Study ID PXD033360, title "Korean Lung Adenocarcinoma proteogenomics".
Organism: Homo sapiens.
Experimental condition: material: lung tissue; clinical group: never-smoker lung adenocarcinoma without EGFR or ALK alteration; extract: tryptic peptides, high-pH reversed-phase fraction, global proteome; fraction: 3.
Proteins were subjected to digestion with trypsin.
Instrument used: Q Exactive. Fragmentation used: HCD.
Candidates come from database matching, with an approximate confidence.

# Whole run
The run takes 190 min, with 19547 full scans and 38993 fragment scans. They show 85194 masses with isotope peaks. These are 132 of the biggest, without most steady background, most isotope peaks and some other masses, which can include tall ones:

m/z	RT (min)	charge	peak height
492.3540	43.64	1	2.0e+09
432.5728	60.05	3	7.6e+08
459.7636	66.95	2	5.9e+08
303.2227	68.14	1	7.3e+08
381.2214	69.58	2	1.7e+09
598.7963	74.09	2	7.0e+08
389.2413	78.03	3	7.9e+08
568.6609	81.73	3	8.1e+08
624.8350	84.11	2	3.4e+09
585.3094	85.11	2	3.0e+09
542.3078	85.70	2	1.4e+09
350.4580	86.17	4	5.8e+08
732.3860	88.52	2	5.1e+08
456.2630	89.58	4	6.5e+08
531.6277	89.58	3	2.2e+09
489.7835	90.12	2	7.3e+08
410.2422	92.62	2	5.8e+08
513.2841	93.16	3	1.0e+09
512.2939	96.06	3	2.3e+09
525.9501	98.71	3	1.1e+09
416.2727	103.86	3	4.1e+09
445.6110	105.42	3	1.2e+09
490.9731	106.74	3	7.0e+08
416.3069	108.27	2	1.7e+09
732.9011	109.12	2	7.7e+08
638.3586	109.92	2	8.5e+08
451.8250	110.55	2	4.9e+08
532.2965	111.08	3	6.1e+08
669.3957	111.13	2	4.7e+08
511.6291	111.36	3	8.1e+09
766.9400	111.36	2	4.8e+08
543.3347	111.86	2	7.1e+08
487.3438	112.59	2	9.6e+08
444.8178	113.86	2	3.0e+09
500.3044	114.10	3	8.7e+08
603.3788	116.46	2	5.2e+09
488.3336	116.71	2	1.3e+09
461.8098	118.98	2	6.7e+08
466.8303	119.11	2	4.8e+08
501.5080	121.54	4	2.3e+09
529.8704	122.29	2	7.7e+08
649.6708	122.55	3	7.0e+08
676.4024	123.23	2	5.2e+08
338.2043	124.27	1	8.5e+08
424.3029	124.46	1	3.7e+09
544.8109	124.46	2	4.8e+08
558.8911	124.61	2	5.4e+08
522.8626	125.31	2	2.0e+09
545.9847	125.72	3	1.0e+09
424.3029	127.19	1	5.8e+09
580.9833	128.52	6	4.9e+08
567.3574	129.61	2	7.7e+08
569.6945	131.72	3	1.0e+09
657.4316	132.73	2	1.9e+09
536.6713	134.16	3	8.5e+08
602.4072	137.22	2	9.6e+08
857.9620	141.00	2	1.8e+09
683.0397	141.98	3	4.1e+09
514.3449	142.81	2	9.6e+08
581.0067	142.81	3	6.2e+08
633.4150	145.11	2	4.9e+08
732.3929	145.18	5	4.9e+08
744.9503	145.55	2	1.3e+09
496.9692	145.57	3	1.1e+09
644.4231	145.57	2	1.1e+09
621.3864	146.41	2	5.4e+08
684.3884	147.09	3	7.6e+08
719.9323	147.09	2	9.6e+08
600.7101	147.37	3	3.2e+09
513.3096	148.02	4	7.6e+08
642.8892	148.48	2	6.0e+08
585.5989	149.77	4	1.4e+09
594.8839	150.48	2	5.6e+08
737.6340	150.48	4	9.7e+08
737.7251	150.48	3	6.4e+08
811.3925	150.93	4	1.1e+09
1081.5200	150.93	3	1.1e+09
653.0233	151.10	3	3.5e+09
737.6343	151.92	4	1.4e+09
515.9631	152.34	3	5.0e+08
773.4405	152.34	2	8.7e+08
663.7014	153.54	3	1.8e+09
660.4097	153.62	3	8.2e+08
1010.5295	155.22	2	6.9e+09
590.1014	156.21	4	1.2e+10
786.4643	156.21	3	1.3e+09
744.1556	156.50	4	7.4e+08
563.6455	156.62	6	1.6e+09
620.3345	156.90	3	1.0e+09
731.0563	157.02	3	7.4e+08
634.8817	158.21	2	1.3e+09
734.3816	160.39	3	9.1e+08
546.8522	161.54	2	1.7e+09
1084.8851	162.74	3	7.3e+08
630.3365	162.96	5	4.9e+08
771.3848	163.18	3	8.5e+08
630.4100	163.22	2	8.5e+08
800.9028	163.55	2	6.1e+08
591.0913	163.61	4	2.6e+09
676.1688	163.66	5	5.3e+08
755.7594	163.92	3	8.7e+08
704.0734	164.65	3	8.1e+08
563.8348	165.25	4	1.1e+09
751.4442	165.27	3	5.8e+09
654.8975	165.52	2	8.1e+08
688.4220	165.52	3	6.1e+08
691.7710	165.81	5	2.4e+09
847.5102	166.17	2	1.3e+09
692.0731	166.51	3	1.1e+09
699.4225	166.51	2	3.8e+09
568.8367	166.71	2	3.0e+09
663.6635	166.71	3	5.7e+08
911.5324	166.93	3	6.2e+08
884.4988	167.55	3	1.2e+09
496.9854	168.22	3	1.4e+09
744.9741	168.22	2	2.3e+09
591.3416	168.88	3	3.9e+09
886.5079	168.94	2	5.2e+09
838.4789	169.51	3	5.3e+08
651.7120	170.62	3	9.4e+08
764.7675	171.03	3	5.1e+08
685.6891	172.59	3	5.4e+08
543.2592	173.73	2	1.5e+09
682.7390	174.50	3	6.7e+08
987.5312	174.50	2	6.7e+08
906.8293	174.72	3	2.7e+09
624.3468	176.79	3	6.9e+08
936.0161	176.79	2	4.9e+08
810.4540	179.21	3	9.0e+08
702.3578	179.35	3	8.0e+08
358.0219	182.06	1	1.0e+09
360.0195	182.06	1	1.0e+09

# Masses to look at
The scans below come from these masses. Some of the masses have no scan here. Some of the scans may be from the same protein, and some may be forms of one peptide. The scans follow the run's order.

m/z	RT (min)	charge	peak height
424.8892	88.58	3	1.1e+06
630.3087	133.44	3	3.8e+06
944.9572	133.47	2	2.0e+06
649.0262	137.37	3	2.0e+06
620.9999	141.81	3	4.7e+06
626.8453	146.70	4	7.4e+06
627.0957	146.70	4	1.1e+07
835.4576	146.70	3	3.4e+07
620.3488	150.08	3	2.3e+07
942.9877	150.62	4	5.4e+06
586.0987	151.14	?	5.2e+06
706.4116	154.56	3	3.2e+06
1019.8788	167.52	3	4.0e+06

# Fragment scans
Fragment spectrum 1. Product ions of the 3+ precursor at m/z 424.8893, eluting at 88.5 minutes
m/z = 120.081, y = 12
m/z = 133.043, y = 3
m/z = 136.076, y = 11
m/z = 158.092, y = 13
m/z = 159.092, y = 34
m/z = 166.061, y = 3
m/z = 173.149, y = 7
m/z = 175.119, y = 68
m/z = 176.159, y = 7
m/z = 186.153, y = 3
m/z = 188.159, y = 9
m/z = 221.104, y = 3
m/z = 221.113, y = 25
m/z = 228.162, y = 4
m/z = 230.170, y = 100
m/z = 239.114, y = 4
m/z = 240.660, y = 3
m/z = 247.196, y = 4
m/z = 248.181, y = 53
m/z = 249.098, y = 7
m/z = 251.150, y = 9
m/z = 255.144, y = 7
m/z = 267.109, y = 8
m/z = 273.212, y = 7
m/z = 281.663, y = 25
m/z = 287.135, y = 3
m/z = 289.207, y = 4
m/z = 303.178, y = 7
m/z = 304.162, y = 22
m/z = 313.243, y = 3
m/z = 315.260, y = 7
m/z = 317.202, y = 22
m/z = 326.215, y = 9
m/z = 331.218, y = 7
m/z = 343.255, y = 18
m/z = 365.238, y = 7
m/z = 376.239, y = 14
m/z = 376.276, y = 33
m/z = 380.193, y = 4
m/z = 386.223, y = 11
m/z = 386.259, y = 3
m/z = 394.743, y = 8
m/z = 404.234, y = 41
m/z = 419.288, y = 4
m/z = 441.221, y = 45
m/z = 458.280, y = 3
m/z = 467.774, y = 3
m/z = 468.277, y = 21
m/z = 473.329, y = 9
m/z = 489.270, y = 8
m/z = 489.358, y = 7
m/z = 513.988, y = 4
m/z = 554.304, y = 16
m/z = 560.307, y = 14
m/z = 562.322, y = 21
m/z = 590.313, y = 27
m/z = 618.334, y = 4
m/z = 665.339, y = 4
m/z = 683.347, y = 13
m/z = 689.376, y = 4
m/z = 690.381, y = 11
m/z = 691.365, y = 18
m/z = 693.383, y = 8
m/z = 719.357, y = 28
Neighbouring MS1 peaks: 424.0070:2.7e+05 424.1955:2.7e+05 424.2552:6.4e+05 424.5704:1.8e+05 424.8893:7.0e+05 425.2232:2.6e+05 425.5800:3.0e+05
Suggested sequence: [TMT6plex]-SSWEIHER
Match probability: 0.99
Source protein: Golgin subfamily B member 1 (GOLGB1, Q14789)
Peak annotations:
mz,ion
158.092,y1-NH3
159.092,imm(W)
175.119,y1
221.113,y3++
230.170,cleaved tag
239.114,internal HE-CO
249.098,internal HE-H2O
251.150,internal IH
267.109,internal HE
287.135,y2-NH3
289.207,a1
304.162,y2
317.202,b1
376.239,a2
380.193,internal EIH
386.223,b2-H2O
404.234,b2
441.221,y3
554.304,y4
562.322,a3
590.313,b3
665.339,y5-H2O
683.347,y5
691.365,a4
719.357,b4

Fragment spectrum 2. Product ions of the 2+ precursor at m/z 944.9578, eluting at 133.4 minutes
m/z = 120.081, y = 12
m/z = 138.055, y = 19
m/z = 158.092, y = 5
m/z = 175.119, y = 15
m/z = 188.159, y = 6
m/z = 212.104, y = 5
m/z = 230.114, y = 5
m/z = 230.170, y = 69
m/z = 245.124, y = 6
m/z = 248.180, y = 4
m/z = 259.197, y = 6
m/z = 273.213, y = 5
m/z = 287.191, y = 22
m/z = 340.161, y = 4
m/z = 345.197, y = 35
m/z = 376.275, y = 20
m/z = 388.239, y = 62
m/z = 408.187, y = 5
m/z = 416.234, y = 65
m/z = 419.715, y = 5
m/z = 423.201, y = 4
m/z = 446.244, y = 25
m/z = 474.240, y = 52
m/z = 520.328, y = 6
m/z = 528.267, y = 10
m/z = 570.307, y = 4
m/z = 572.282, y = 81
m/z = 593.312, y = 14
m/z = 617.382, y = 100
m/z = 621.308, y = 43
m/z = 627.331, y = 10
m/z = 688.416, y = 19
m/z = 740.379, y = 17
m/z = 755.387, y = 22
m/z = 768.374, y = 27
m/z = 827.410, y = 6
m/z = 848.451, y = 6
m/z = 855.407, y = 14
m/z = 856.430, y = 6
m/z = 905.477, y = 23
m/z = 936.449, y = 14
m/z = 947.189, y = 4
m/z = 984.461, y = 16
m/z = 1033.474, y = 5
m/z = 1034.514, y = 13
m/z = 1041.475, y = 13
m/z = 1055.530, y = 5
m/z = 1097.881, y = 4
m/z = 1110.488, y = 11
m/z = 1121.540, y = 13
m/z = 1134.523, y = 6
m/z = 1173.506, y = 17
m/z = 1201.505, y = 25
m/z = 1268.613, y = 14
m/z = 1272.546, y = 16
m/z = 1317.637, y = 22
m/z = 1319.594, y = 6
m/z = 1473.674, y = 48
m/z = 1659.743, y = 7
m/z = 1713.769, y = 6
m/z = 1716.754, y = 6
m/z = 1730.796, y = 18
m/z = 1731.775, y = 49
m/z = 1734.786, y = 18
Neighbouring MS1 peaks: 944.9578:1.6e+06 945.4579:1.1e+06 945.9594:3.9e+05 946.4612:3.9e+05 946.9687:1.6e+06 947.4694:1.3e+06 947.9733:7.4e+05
Suggested sequence: [TMT6plex]-GEPGGQTQAFDFYSR
Match probability: 0.99
Source protein: Phenazine biosynthesis-like domain-containing protein (PBLD, P30039)
Peak annotations:
mz,ion
120.081,imm(F)
158.092,y1-NH3
175.119,y1
212.104,internal PGG
230.170,cleaved tag
245.124,y2-NH3
259.197,a1
287.191,b1
340.161,internal PGGQ
388.239,a2
408.187,y3-NH3
416.234,b2
570.307,b4
572.282,y4
627.331,b5
755.387,b6
856.430,b7
936.449,parent-NH3++
1033.474,y8
1055.530,b9
1134.523,y9
1317.637,b11
1319.594,y11
1473.674,y13

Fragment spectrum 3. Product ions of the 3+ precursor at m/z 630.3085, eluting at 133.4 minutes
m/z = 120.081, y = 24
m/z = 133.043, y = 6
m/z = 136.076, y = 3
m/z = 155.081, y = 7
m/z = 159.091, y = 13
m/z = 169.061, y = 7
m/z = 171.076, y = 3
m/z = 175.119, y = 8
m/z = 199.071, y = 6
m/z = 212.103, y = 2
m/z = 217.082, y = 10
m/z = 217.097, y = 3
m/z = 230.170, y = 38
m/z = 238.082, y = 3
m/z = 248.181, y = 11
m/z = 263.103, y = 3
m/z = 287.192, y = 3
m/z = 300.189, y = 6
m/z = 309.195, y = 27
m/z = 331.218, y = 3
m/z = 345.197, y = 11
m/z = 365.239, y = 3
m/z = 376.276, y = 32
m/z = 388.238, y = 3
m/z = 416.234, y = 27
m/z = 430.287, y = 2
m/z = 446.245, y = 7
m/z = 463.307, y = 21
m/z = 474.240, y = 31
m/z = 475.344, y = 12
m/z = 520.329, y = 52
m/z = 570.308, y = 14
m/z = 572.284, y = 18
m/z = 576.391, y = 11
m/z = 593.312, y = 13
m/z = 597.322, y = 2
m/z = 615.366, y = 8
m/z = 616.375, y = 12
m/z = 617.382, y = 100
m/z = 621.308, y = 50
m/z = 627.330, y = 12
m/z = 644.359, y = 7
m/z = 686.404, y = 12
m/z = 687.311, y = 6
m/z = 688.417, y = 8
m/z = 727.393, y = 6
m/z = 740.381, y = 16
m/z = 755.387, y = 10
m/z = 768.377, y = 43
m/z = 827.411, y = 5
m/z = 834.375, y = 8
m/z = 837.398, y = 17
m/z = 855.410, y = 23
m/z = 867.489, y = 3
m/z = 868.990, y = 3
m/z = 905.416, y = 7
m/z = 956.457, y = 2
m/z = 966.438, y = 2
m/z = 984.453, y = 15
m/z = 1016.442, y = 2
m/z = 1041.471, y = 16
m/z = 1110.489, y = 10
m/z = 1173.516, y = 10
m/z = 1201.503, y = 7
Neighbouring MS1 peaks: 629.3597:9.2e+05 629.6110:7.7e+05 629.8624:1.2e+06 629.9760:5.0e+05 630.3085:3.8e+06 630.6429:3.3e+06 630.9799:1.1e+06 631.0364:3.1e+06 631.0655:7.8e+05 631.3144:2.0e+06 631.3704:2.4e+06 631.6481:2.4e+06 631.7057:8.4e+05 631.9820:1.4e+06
The same neutral mass as scan 2, at another charge and at about the same time. Recurring here: that scan's b1, b2, b4, b5, b6, y1 and y4.
Suggested sequence: [TMT6plex]-GEPGGQTQAFDFYSR
Match probability: 0.99
Source protein: Phenazine biosynthesis-like domain-containing protein (PBLD, P30039)
Peak annotations:
mz,ion
120.081,imm(F)
136.076,imm(Y)
175.119,y1
230.170,cleaved tag
287.192,b1
388.238,a2
416.234,b2
570.308,b4
572.284,y4
627.330,b5
687.311,y5
727.393,a6
755.387,b6
834.375,y6
905.416,y7
1016.442,y8-NH3

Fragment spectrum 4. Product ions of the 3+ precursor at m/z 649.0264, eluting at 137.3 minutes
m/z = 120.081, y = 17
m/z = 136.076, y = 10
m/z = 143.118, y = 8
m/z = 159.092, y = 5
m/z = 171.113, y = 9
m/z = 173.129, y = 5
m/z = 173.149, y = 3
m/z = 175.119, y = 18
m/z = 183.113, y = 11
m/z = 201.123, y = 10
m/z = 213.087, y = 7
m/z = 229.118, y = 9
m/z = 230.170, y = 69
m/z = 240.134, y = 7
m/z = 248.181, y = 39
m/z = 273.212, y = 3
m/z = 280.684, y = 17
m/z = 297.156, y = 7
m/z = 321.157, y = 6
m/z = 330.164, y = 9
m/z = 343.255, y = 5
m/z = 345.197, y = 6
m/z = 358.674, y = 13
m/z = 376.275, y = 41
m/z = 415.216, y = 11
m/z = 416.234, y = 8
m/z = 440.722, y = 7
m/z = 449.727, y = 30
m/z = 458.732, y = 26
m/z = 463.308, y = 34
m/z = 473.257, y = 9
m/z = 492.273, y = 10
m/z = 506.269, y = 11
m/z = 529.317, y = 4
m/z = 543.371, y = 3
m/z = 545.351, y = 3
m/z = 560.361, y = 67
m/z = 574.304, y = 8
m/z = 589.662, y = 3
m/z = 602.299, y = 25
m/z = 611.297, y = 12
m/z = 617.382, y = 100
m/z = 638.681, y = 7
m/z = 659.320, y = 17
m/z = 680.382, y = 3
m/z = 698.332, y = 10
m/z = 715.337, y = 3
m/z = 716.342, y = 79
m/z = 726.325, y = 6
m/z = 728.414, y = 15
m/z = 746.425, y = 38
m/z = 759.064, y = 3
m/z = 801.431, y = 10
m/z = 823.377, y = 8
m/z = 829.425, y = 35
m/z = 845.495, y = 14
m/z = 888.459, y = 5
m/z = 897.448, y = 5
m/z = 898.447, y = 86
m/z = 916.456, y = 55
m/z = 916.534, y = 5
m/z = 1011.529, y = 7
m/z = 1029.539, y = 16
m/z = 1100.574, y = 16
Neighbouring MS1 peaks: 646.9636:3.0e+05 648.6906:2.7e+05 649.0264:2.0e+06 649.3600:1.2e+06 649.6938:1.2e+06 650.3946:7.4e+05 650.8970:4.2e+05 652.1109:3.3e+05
Suggested sequence: [TMT6plex]-DAGEGGLSLAVEGPSK[TMT6plex]
Match probability: 0.99
Source protein: Filamin-C (FLNC, Q14315)
Peak annotations:
mz,ion
143.118,internal GL-CO
171.113,internal GL
173.129,internal LS-CO
183.113,internal LS-H2O
201.123,internal LS
229.118,internal VE
230.170,cleaved tag
280.684,y3++
345.197,b1
376.275,y1
416.234,b2
463.308,y2
473.257,b3
560.361,y3
574.304,a4
602.299,b4
617.382,y4
659.320,b5
698.332,b6-H2O
716.342,b6
728.414,y5-H2O
746.425,y5
801.431,a7
829.425,b7
845.495,y6
888.459,a8
898.447,b8-H2O
916.456,b8
916.534,y7
1011.529,b9-H2O
1029.539,b9
1100.574,b10

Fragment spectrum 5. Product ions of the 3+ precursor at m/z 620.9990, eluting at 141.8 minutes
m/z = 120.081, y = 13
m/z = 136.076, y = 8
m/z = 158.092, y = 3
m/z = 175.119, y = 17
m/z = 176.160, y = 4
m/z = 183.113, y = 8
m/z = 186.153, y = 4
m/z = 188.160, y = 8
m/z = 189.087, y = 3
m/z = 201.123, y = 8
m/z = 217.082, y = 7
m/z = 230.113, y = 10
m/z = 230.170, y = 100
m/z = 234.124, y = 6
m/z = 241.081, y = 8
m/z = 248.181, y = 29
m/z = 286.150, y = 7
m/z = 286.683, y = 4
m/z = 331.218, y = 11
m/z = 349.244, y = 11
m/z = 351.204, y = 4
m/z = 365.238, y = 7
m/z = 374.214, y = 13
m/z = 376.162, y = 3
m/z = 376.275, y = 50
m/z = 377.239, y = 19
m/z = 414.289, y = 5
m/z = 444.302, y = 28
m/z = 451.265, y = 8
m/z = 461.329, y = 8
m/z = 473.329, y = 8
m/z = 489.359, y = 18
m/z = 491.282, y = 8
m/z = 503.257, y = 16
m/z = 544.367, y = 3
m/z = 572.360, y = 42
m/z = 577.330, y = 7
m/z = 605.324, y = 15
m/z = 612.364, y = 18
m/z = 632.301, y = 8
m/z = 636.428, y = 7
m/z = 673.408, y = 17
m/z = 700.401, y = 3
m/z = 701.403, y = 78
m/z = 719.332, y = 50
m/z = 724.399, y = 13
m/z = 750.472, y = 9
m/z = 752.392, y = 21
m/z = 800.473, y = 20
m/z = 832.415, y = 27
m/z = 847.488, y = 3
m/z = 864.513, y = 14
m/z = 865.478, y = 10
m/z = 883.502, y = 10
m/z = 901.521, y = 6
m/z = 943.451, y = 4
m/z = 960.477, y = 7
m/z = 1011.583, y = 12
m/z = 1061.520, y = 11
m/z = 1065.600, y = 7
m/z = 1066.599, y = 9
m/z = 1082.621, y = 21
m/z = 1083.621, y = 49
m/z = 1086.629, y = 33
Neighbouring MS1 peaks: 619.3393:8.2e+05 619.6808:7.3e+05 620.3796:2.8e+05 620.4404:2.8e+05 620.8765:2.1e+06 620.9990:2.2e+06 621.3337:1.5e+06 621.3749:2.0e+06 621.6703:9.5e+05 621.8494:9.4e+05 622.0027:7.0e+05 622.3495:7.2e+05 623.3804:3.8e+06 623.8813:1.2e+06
Suggested sequence: [TMT6plex]-TLQEVTQLSQ[Deamidated]EAQR
Match probability: 0.99
Source protein: Trifunctional enzyme subunit alpha, mitochondrial (HADHA, P40939)
Peak annotations:
mz,ion
158.092,y1-NH3
175.119,y1
230.170,cleaved tag
286.150,y2-NH3
331.218,b1
374.214,y3
444.302,b2
503.257,y4
544.367,a3
572.360,b3
632.301,y5
673.408,a4
701.403,b4
719.332,y6
800.473,b5
832.415,y7
883.502,b6-H2O
901.521,b6
943.451,y8-NH3
960.477,y8
1061.520,y9

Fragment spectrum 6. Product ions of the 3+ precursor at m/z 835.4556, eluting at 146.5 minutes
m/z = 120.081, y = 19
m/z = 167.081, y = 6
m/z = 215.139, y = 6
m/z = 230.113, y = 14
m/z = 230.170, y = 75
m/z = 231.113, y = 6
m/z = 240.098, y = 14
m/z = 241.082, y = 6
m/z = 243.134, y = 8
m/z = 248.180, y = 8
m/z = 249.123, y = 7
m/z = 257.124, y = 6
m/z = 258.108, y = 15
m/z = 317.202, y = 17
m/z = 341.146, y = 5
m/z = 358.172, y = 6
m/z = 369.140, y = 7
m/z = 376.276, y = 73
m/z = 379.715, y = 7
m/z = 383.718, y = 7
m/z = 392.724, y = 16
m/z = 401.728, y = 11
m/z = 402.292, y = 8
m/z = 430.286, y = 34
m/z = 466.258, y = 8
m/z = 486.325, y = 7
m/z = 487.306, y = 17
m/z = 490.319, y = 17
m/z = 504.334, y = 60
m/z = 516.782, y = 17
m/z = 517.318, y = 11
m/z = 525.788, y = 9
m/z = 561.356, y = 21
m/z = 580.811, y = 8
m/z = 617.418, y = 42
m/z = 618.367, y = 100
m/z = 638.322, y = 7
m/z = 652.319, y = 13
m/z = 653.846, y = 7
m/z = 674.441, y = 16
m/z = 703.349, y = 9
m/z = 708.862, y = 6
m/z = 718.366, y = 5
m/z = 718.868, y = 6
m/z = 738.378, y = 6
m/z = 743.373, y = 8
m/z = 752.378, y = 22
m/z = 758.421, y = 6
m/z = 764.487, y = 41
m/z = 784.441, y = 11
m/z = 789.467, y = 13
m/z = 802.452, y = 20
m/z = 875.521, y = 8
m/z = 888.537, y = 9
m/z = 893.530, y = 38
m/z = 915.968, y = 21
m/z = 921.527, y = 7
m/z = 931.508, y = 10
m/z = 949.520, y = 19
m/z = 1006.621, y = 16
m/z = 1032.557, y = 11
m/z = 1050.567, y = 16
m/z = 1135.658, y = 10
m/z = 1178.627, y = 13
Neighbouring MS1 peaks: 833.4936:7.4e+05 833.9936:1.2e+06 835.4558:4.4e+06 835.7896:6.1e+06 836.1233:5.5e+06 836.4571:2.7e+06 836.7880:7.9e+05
Suggested sequence: [TMT6plex]-TGEADREVSEISIVDIANK[TMT6plex]
Match probability: 0.99
Source protein: Golgin subfamily B member 1 (GOLGB1, Q14789)
Peak annotations:
mz,ion
230.170,cleaved tag
240.098,internal GEA-H2O
258.108,internal GEA
376.276,y1
490.319,y2
561.356,y3
652.319,b10++
674.441,y4
703.349,b5
708.862,b11++
743.373,b12-H2O++
752.378,b12++
789.467,y5
888.537,y6
915.968,b15++

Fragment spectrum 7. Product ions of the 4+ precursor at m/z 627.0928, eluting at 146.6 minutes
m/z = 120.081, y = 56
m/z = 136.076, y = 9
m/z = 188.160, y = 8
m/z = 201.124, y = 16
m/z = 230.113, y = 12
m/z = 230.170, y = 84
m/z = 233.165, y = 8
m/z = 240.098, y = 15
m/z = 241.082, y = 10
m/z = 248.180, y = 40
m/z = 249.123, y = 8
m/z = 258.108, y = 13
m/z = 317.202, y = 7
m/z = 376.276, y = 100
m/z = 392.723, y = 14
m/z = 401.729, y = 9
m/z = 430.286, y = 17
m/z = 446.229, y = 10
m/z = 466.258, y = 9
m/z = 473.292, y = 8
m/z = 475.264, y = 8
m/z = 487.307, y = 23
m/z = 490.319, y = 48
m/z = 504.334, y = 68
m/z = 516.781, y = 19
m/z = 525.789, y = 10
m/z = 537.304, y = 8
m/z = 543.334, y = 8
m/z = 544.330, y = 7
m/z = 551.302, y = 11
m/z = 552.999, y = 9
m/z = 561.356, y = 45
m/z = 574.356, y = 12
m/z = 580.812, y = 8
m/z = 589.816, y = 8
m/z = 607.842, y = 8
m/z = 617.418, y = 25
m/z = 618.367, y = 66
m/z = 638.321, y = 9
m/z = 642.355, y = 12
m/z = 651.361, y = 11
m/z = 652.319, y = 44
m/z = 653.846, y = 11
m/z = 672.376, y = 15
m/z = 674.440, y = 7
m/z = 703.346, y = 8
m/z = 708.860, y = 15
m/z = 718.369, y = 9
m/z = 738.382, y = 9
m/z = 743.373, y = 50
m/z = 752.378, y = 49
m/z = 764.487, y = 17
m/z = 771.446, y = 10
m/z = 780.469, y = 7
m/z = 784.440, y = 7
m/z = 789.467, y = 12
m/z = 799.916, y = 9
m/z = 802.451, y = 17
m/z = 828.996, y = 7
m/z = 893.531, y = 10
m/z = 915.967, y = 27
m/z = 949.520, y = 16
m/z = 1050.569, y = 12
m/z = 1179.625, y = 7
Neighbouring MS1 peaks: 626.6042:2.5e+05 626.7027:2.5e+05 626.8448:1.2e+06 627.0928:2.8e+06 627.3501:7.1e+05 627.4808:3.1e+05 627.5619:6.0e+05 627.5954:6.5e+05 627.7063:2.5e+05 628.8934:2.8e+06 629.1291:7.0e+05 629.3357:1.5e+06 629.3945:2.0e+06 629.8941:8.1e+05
Suggested sequence: [TMT6plex]-TGEADREVSEISIVDIANK[TMT6plex] via the M+1 peak
Match probability: 0.90
Source protein: Golgin subfamily B member 1 (GOLGB1, Q14789)
Peak annotations:
mz,ion
230.170,cleaved tag
240.098,internal GEA-H2O
258.108,internal GEA
376.276,y1
473.292,y2-NH3
490.319,y2
544.330,y3-NH3
561.356,y3
652.319,b10++
674.440,y4
703.346,b5
708.860,b11++
743.373,b12-H2O++
752.378,b12++
789.467,y5
799.916,b13-H2O++
915.967,b15++

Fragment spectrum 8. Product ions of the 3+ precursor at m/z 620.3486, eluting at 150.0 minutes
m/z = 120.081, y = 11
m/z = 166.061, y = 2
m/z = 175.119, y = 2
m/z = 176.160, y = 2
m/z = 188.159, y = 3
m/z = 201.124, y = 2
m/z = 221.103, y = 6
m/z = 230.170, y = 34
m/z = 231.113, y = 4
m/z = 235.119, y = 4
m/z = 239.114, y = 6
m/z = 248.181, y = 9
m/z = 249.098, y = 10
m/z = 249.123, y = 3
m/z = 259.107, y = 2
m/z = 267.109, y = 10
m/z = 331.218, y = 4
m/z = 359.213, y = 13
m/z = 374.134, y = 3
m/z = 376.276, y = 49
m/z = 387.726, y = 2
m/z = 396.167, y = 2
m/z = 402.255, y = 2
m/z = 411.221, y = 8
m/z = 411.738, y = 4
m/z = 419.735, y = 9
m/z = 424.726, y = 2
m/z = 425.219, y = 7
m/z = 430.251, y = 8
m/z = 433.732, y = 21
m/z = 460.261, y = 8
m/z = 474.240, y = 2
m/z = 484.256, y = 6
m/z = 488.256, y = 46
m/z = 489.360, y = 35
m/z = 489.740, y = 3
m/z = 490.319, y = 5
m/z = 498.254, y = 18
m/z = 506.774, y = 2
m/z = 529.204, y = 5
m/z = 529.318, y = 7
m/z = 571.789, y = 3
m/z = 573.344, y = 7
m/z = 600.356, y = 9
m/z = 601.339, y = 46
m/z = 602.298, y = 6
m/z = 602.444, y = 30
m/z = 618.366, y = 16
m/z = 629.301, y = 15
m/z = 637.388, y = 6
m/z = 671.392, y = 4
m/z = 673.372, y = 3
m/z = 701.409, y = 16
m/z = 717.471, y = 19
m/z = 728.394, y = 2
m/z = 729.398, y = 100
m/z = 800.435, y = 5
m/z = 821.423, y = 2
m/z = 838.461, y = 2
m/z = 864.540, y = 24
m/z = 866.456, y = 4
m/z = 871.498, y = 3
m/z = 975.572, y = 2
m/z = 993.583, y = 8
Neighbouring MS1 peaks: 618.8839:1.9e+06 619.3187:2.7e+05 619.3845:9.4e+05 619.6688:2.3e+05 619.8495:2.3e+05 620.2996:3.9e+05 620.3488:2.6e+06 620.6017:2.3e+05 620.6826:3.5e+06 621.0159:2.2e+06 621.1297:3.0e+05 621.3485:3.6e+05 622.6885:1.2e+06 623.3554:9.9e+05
Suggested sequence: [TMT6plex]-EELQHEFDLLK[TMT6plex]
Match probability: 0.99
Source protein: Golgin subfamily B member 1 (GOLGB1, Q14789)
Peak annotations:
mz,ion
120.081,imm(F)
230.170,cleaved tag
239.114,internal HE-CO
249.098,internal HE-H2O
267.109,internal HE
331.218,a1
359.213,b1
376.276,y1
424.726,b5-H2O++
425.219,b5-NH3++
433.732,b5++
460.261,a2
488.256,b2
489.360,y2
489.740,b6-NH3++
498.254,b6++
529.204,internal HEFD
571.789,b7++
573.344,a3
601.339,b3
602.444,y3
629.301,b8++
717.471,y4
729.398,b4
838.461,a5
864.540,y5
866.456,b5
975.572,y6-H2O
993.583,y6

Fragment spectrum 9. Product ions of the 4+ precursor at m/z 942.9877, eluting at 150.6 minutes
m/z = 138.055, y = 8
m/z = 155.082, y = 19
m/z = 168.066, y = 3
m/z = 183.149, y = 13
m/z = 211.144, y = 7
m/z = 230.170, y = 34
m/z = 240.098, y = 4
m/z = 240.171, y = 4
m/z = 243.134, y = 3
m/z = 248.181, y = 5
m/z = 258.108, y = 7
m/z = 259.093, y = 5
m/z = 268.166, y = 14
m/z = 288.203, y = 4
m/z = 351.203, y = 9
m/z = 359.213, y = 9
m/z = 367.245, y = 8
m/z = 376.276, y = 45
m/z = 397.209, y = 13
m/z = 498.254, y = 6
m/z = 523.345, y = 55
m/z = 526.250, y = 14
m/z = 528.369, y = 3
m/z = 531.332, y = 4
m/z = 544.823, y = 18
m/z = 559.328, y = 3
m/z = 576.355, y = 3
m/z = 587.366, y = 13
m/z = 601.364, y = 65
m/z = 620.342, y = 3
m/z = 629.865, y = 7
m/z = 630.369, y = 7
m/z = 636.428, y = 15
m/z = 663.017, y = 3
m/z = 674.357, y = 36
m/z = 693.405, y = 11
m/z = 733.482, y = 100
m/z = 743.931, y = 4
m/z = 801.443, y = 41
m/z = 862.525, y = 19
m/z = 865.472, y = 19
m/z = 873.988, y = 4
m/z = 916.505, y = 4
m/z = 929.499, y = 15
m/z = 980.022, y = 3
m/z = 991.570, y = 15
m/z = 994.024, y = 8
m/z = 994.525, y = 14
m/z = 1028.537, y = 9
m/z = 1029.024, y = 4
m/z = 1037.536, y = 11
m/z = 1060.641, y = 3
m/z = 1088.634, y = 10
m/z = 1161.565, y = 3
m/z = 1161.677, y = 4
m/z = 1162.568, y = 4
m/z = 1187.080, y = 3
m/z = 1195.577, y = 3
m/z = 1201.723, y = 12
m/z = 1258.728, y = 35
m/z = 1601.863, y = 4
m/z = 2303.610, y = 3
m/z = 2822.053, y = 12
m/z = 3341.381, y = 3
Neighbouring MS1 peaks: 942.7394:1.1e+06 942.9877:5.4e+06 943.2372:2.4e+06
Suggested sequence: [TMT6plex]-ESIDGK[TMT6plex]LPSTDQQESC[Carbamidomethyl]SSTPGLEEPLFK[TMT6plex] via the M+2 peak
Match probability: 0.99
Source protein: Golgin subfamily B member 1 (GOLGB1, Q14789)
Peak annotations:
mz,ion
155.082,internal PG
183.149,internal LP-CO
211.144,internal LP
230.170,cleaved tag
240.098,internal QE-H2O
243.134,internal LE
258.108,internal QE
259.093,internal EE
268.166,internal PGL
359.213,b1
367.245,y4++
376.276,y1
397.209,internal PGLE
523.345,y2
526.250,internal PGLEE
528.369,internal GK[TMT6plex]L
531.332,a3
544.823,b6++
559.328,b3
601.364,b7++
629.865,y9++
630.369,y9++ 13C
636.428,y3
674.357,b4
693.405,b9++
733.482,y4
743.931,b10++
801.443,b11++
862.525,y5
865.472,b12++
929.499,b13++
991.570,y6
994.024,b14++
994.525,b14++ 13C
1028.537,b15-H2O++
1029.024,b15-NH3++
1037.536,b15++
1060.641,a6
1088.634,b6
1161.677,y8
1195.577,b18-H2O++
1201.723,b7
1258.728,y9

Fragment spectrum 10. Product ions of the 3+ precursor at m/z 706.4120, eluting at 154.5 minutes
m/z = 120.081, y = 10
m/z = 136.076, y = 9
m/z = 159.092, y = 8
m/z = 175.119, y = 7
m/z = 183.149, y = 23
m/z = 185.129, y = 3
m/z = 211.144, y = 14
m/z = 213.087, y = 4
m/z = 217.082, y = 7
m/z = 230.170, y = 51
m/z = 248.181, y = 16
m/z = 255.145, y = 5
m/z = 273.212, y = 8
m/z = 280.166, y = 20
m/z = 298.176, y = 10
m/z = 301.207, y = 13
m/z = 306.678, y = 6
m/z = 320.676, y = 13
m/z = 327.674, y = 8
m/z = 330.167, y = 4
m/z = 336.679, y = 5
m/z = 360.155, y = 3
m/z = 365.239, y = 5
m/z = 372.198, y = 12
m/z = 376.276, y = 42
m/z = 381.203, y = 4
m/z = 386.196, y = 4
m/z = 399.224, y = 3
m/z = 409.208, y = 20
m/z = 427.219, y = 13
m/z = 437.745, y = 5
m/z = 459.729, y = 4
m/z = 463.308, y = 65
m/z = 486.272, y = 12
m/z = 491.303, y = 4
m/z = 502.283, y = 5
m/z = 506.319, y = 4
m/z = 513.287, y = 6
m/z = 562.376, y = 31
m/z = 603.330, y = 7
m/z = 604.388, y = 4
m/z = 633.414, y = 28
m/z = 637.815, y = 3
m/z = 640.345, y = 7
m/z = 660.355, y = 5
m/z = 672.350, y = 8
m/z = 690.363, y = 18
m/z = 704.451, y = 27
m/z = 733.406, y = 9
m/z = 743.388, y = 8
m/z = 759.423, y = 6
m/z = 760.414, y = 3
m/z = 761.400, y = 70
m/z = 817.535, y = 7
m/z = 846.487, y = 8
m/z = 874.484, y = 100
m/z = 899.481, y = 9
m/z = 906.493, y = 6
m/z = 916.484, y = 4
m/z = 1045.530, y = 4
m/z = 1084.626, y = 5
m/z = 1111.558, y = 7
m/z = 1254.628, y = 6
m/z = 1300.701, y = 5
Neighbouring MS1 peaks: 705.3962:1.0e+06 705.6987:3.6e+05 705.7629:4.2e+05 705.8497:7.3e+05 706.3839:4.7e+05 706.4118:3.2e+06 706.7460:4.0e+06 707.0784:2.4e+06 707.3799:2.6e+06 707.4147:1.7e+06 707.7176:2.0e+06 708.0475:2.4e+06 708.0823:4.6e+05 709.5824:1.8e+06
Suggested sequence: [TMT6plex]-ASNTSALPISEIAAVSK[TMT6plex]
Match probability: 0.99
Source protein: Trifunctional enzyme subunit alpha, mitochondrial (HADHA, P40939)
Peak annotations:
mz,ion
183.149,internal LP-CO
185.129,internal AL
211.144,internal LP
217.082,internal SE
230.170,cleaved tag
273.212,a1
280.166,internal PIS-H2O
298.176,internal PIS
301.207,b1
330.167,internal ISE
376.276,y1
427.219,internal PISE
463.308,y2
502.283,b3
562.376,y3
603.330,b4
633.414,y4
672.350,b5-H2O
690.363,b5
704.451,y5
733.406,a6
743.388,b6-H2O
761.400,b6
817.535,y6
846.487,a7
874.484,b7
1084.626,b9
1300.701,b11

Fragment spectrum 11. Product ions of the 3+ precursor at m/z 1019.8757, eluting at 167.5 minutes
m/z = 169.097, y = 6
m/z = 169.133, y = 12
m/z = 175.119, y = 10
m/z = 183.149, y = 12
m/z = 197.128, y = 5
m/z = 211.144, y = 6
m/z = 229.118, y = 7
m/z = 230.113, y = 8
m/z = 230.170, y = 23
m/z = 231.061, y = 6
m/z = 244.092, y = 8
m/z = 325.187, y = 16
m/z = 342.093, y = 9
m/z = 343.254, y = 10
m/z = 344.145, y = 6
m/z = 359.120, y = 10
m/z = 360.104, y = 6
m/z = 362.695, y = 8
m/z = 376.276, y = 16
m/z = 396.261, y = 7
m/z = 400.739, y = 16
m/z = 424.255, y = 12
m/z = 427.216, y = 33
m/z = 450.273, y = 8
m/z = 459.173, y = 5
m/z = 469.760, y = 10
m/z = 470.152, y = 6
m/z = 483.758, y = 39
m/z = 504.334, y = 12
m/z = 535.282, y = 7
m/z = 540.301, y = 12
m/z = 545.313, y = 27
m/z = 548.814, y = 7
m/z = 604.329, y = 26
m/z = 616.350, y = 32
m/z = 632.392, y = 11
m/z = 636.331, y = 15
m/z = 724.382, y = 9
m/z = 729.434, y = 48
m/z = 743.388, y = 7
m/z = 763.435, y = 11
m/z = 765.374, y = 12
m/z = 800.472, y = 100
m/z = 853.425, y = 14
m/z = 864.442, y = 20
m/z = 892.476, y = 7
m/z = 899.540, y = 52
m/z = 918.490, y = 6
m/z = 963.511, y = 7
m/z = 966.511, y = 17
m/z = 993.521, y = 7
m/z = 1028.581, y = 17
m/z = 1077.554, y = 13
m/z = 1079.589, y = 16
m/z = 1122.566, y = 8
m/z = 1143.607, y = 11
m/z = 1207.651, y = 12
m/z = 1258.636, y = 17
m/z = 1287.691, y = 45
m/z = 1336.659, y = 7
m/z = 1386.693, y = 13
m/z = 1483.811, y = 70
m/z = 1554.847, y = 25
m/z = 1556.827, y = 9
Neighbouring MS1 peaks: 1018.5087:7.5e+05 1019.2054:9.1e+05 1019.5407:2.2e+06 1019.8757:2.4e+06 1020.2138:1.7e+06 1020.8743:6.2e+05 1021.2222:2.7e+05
Suggested sequence: [TMT6plex]-LHEDELLQLVTQADVETEMQQK[TMT6plex] via the M+2 peak
Match probability: 0.98
Source protein: Golgin subfamily B member 1 (GOLGB1, Q14789)
Peak annotations:
mz,ion
230.170,cleaved tag
343.254,b1
344.145,internal DVE
362.695,b4++
376.276,y1
427.216,b5++
483.758,b6++
504.334,y2
540.301,b7++
604.329,b8++
632.392,y3
724.382,b4
763.435,y4
853.425,b5
892.476,y5
966.511,b6
993.521,y6
1079.589,b7
1122.566,y7
1207.651,b8
1336.659,y9

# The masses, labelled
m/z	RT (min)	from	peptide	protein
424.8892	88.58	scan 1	[TMT6plex]-SSWEIHER	GOLGB1
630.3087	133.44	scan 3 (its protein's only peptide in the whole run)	[TMT6plex]-GEPGGQTQAFDFYSR	PBLD (rests on one peptide)
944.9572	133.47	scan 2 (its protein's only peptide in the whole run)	[TMT6plex]-GEPGGQTQAFDFYSR	PBLD (rests on one peptide)
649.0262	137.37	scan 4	[TMT6plex]-DAGEGGLSLAVEGPSK[TMT6plex]	FLNC
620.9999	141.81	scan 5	[TMT6plex]-TLQEVTQLSQ[Deamidated]EAQR	HADHA
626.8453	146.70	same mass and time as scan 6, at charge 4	[TMT6plex]-TGEADREVSEISIVDIANK[TMT6plex]	GOLGB1
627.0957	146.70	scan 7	[TMT6plex]-TGEADREVSEISIVDIANK[TMT6plex] via the M+1 peak	GOLGB1
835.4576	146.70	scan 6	[TMT6plex]-TGEADREVSEISIVDIANK[TMT6plex]	GOLGB1
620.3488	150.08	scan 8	[TMT6plex]-EELQHEFDLLK[TMT6plex]	GOLGB1
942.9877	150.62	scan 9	[TMT6plex]-ESIDGK[TMT6plex]LPSTDQQESC[Carbamidomethyl]SSTPGLEEPLFK[TMT6plex] via the M+2 peak	GOLGB1
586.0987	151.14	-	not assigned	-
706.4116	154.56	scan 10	[TMT6plex]-ASNTSALPISEIAAVSK[TMT6plex]	HADHA
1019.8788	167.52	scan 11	[TMT6plex]-LHEDELLQLVTQADVETEMQQK[TMT6plex] via the M+2 peak	GOLGB1

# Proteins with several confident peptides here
- Scans 1, 6, 7, 8, 9 and 11: 5 peptides of Golgin subfamily B member 1 (GOLGB1, Q14789). These scans cover residues 232-253, 517-535, 975-985, 1242-1269 and 2957-2964 of its 3259 residues.
- Scans 5 and 10: 2 peptides of Trifunctional enzyme subunit alpha, mitochondrial (HADHA, P40939). These scans cover residues 112-125 and 473-489 of its 763 residues.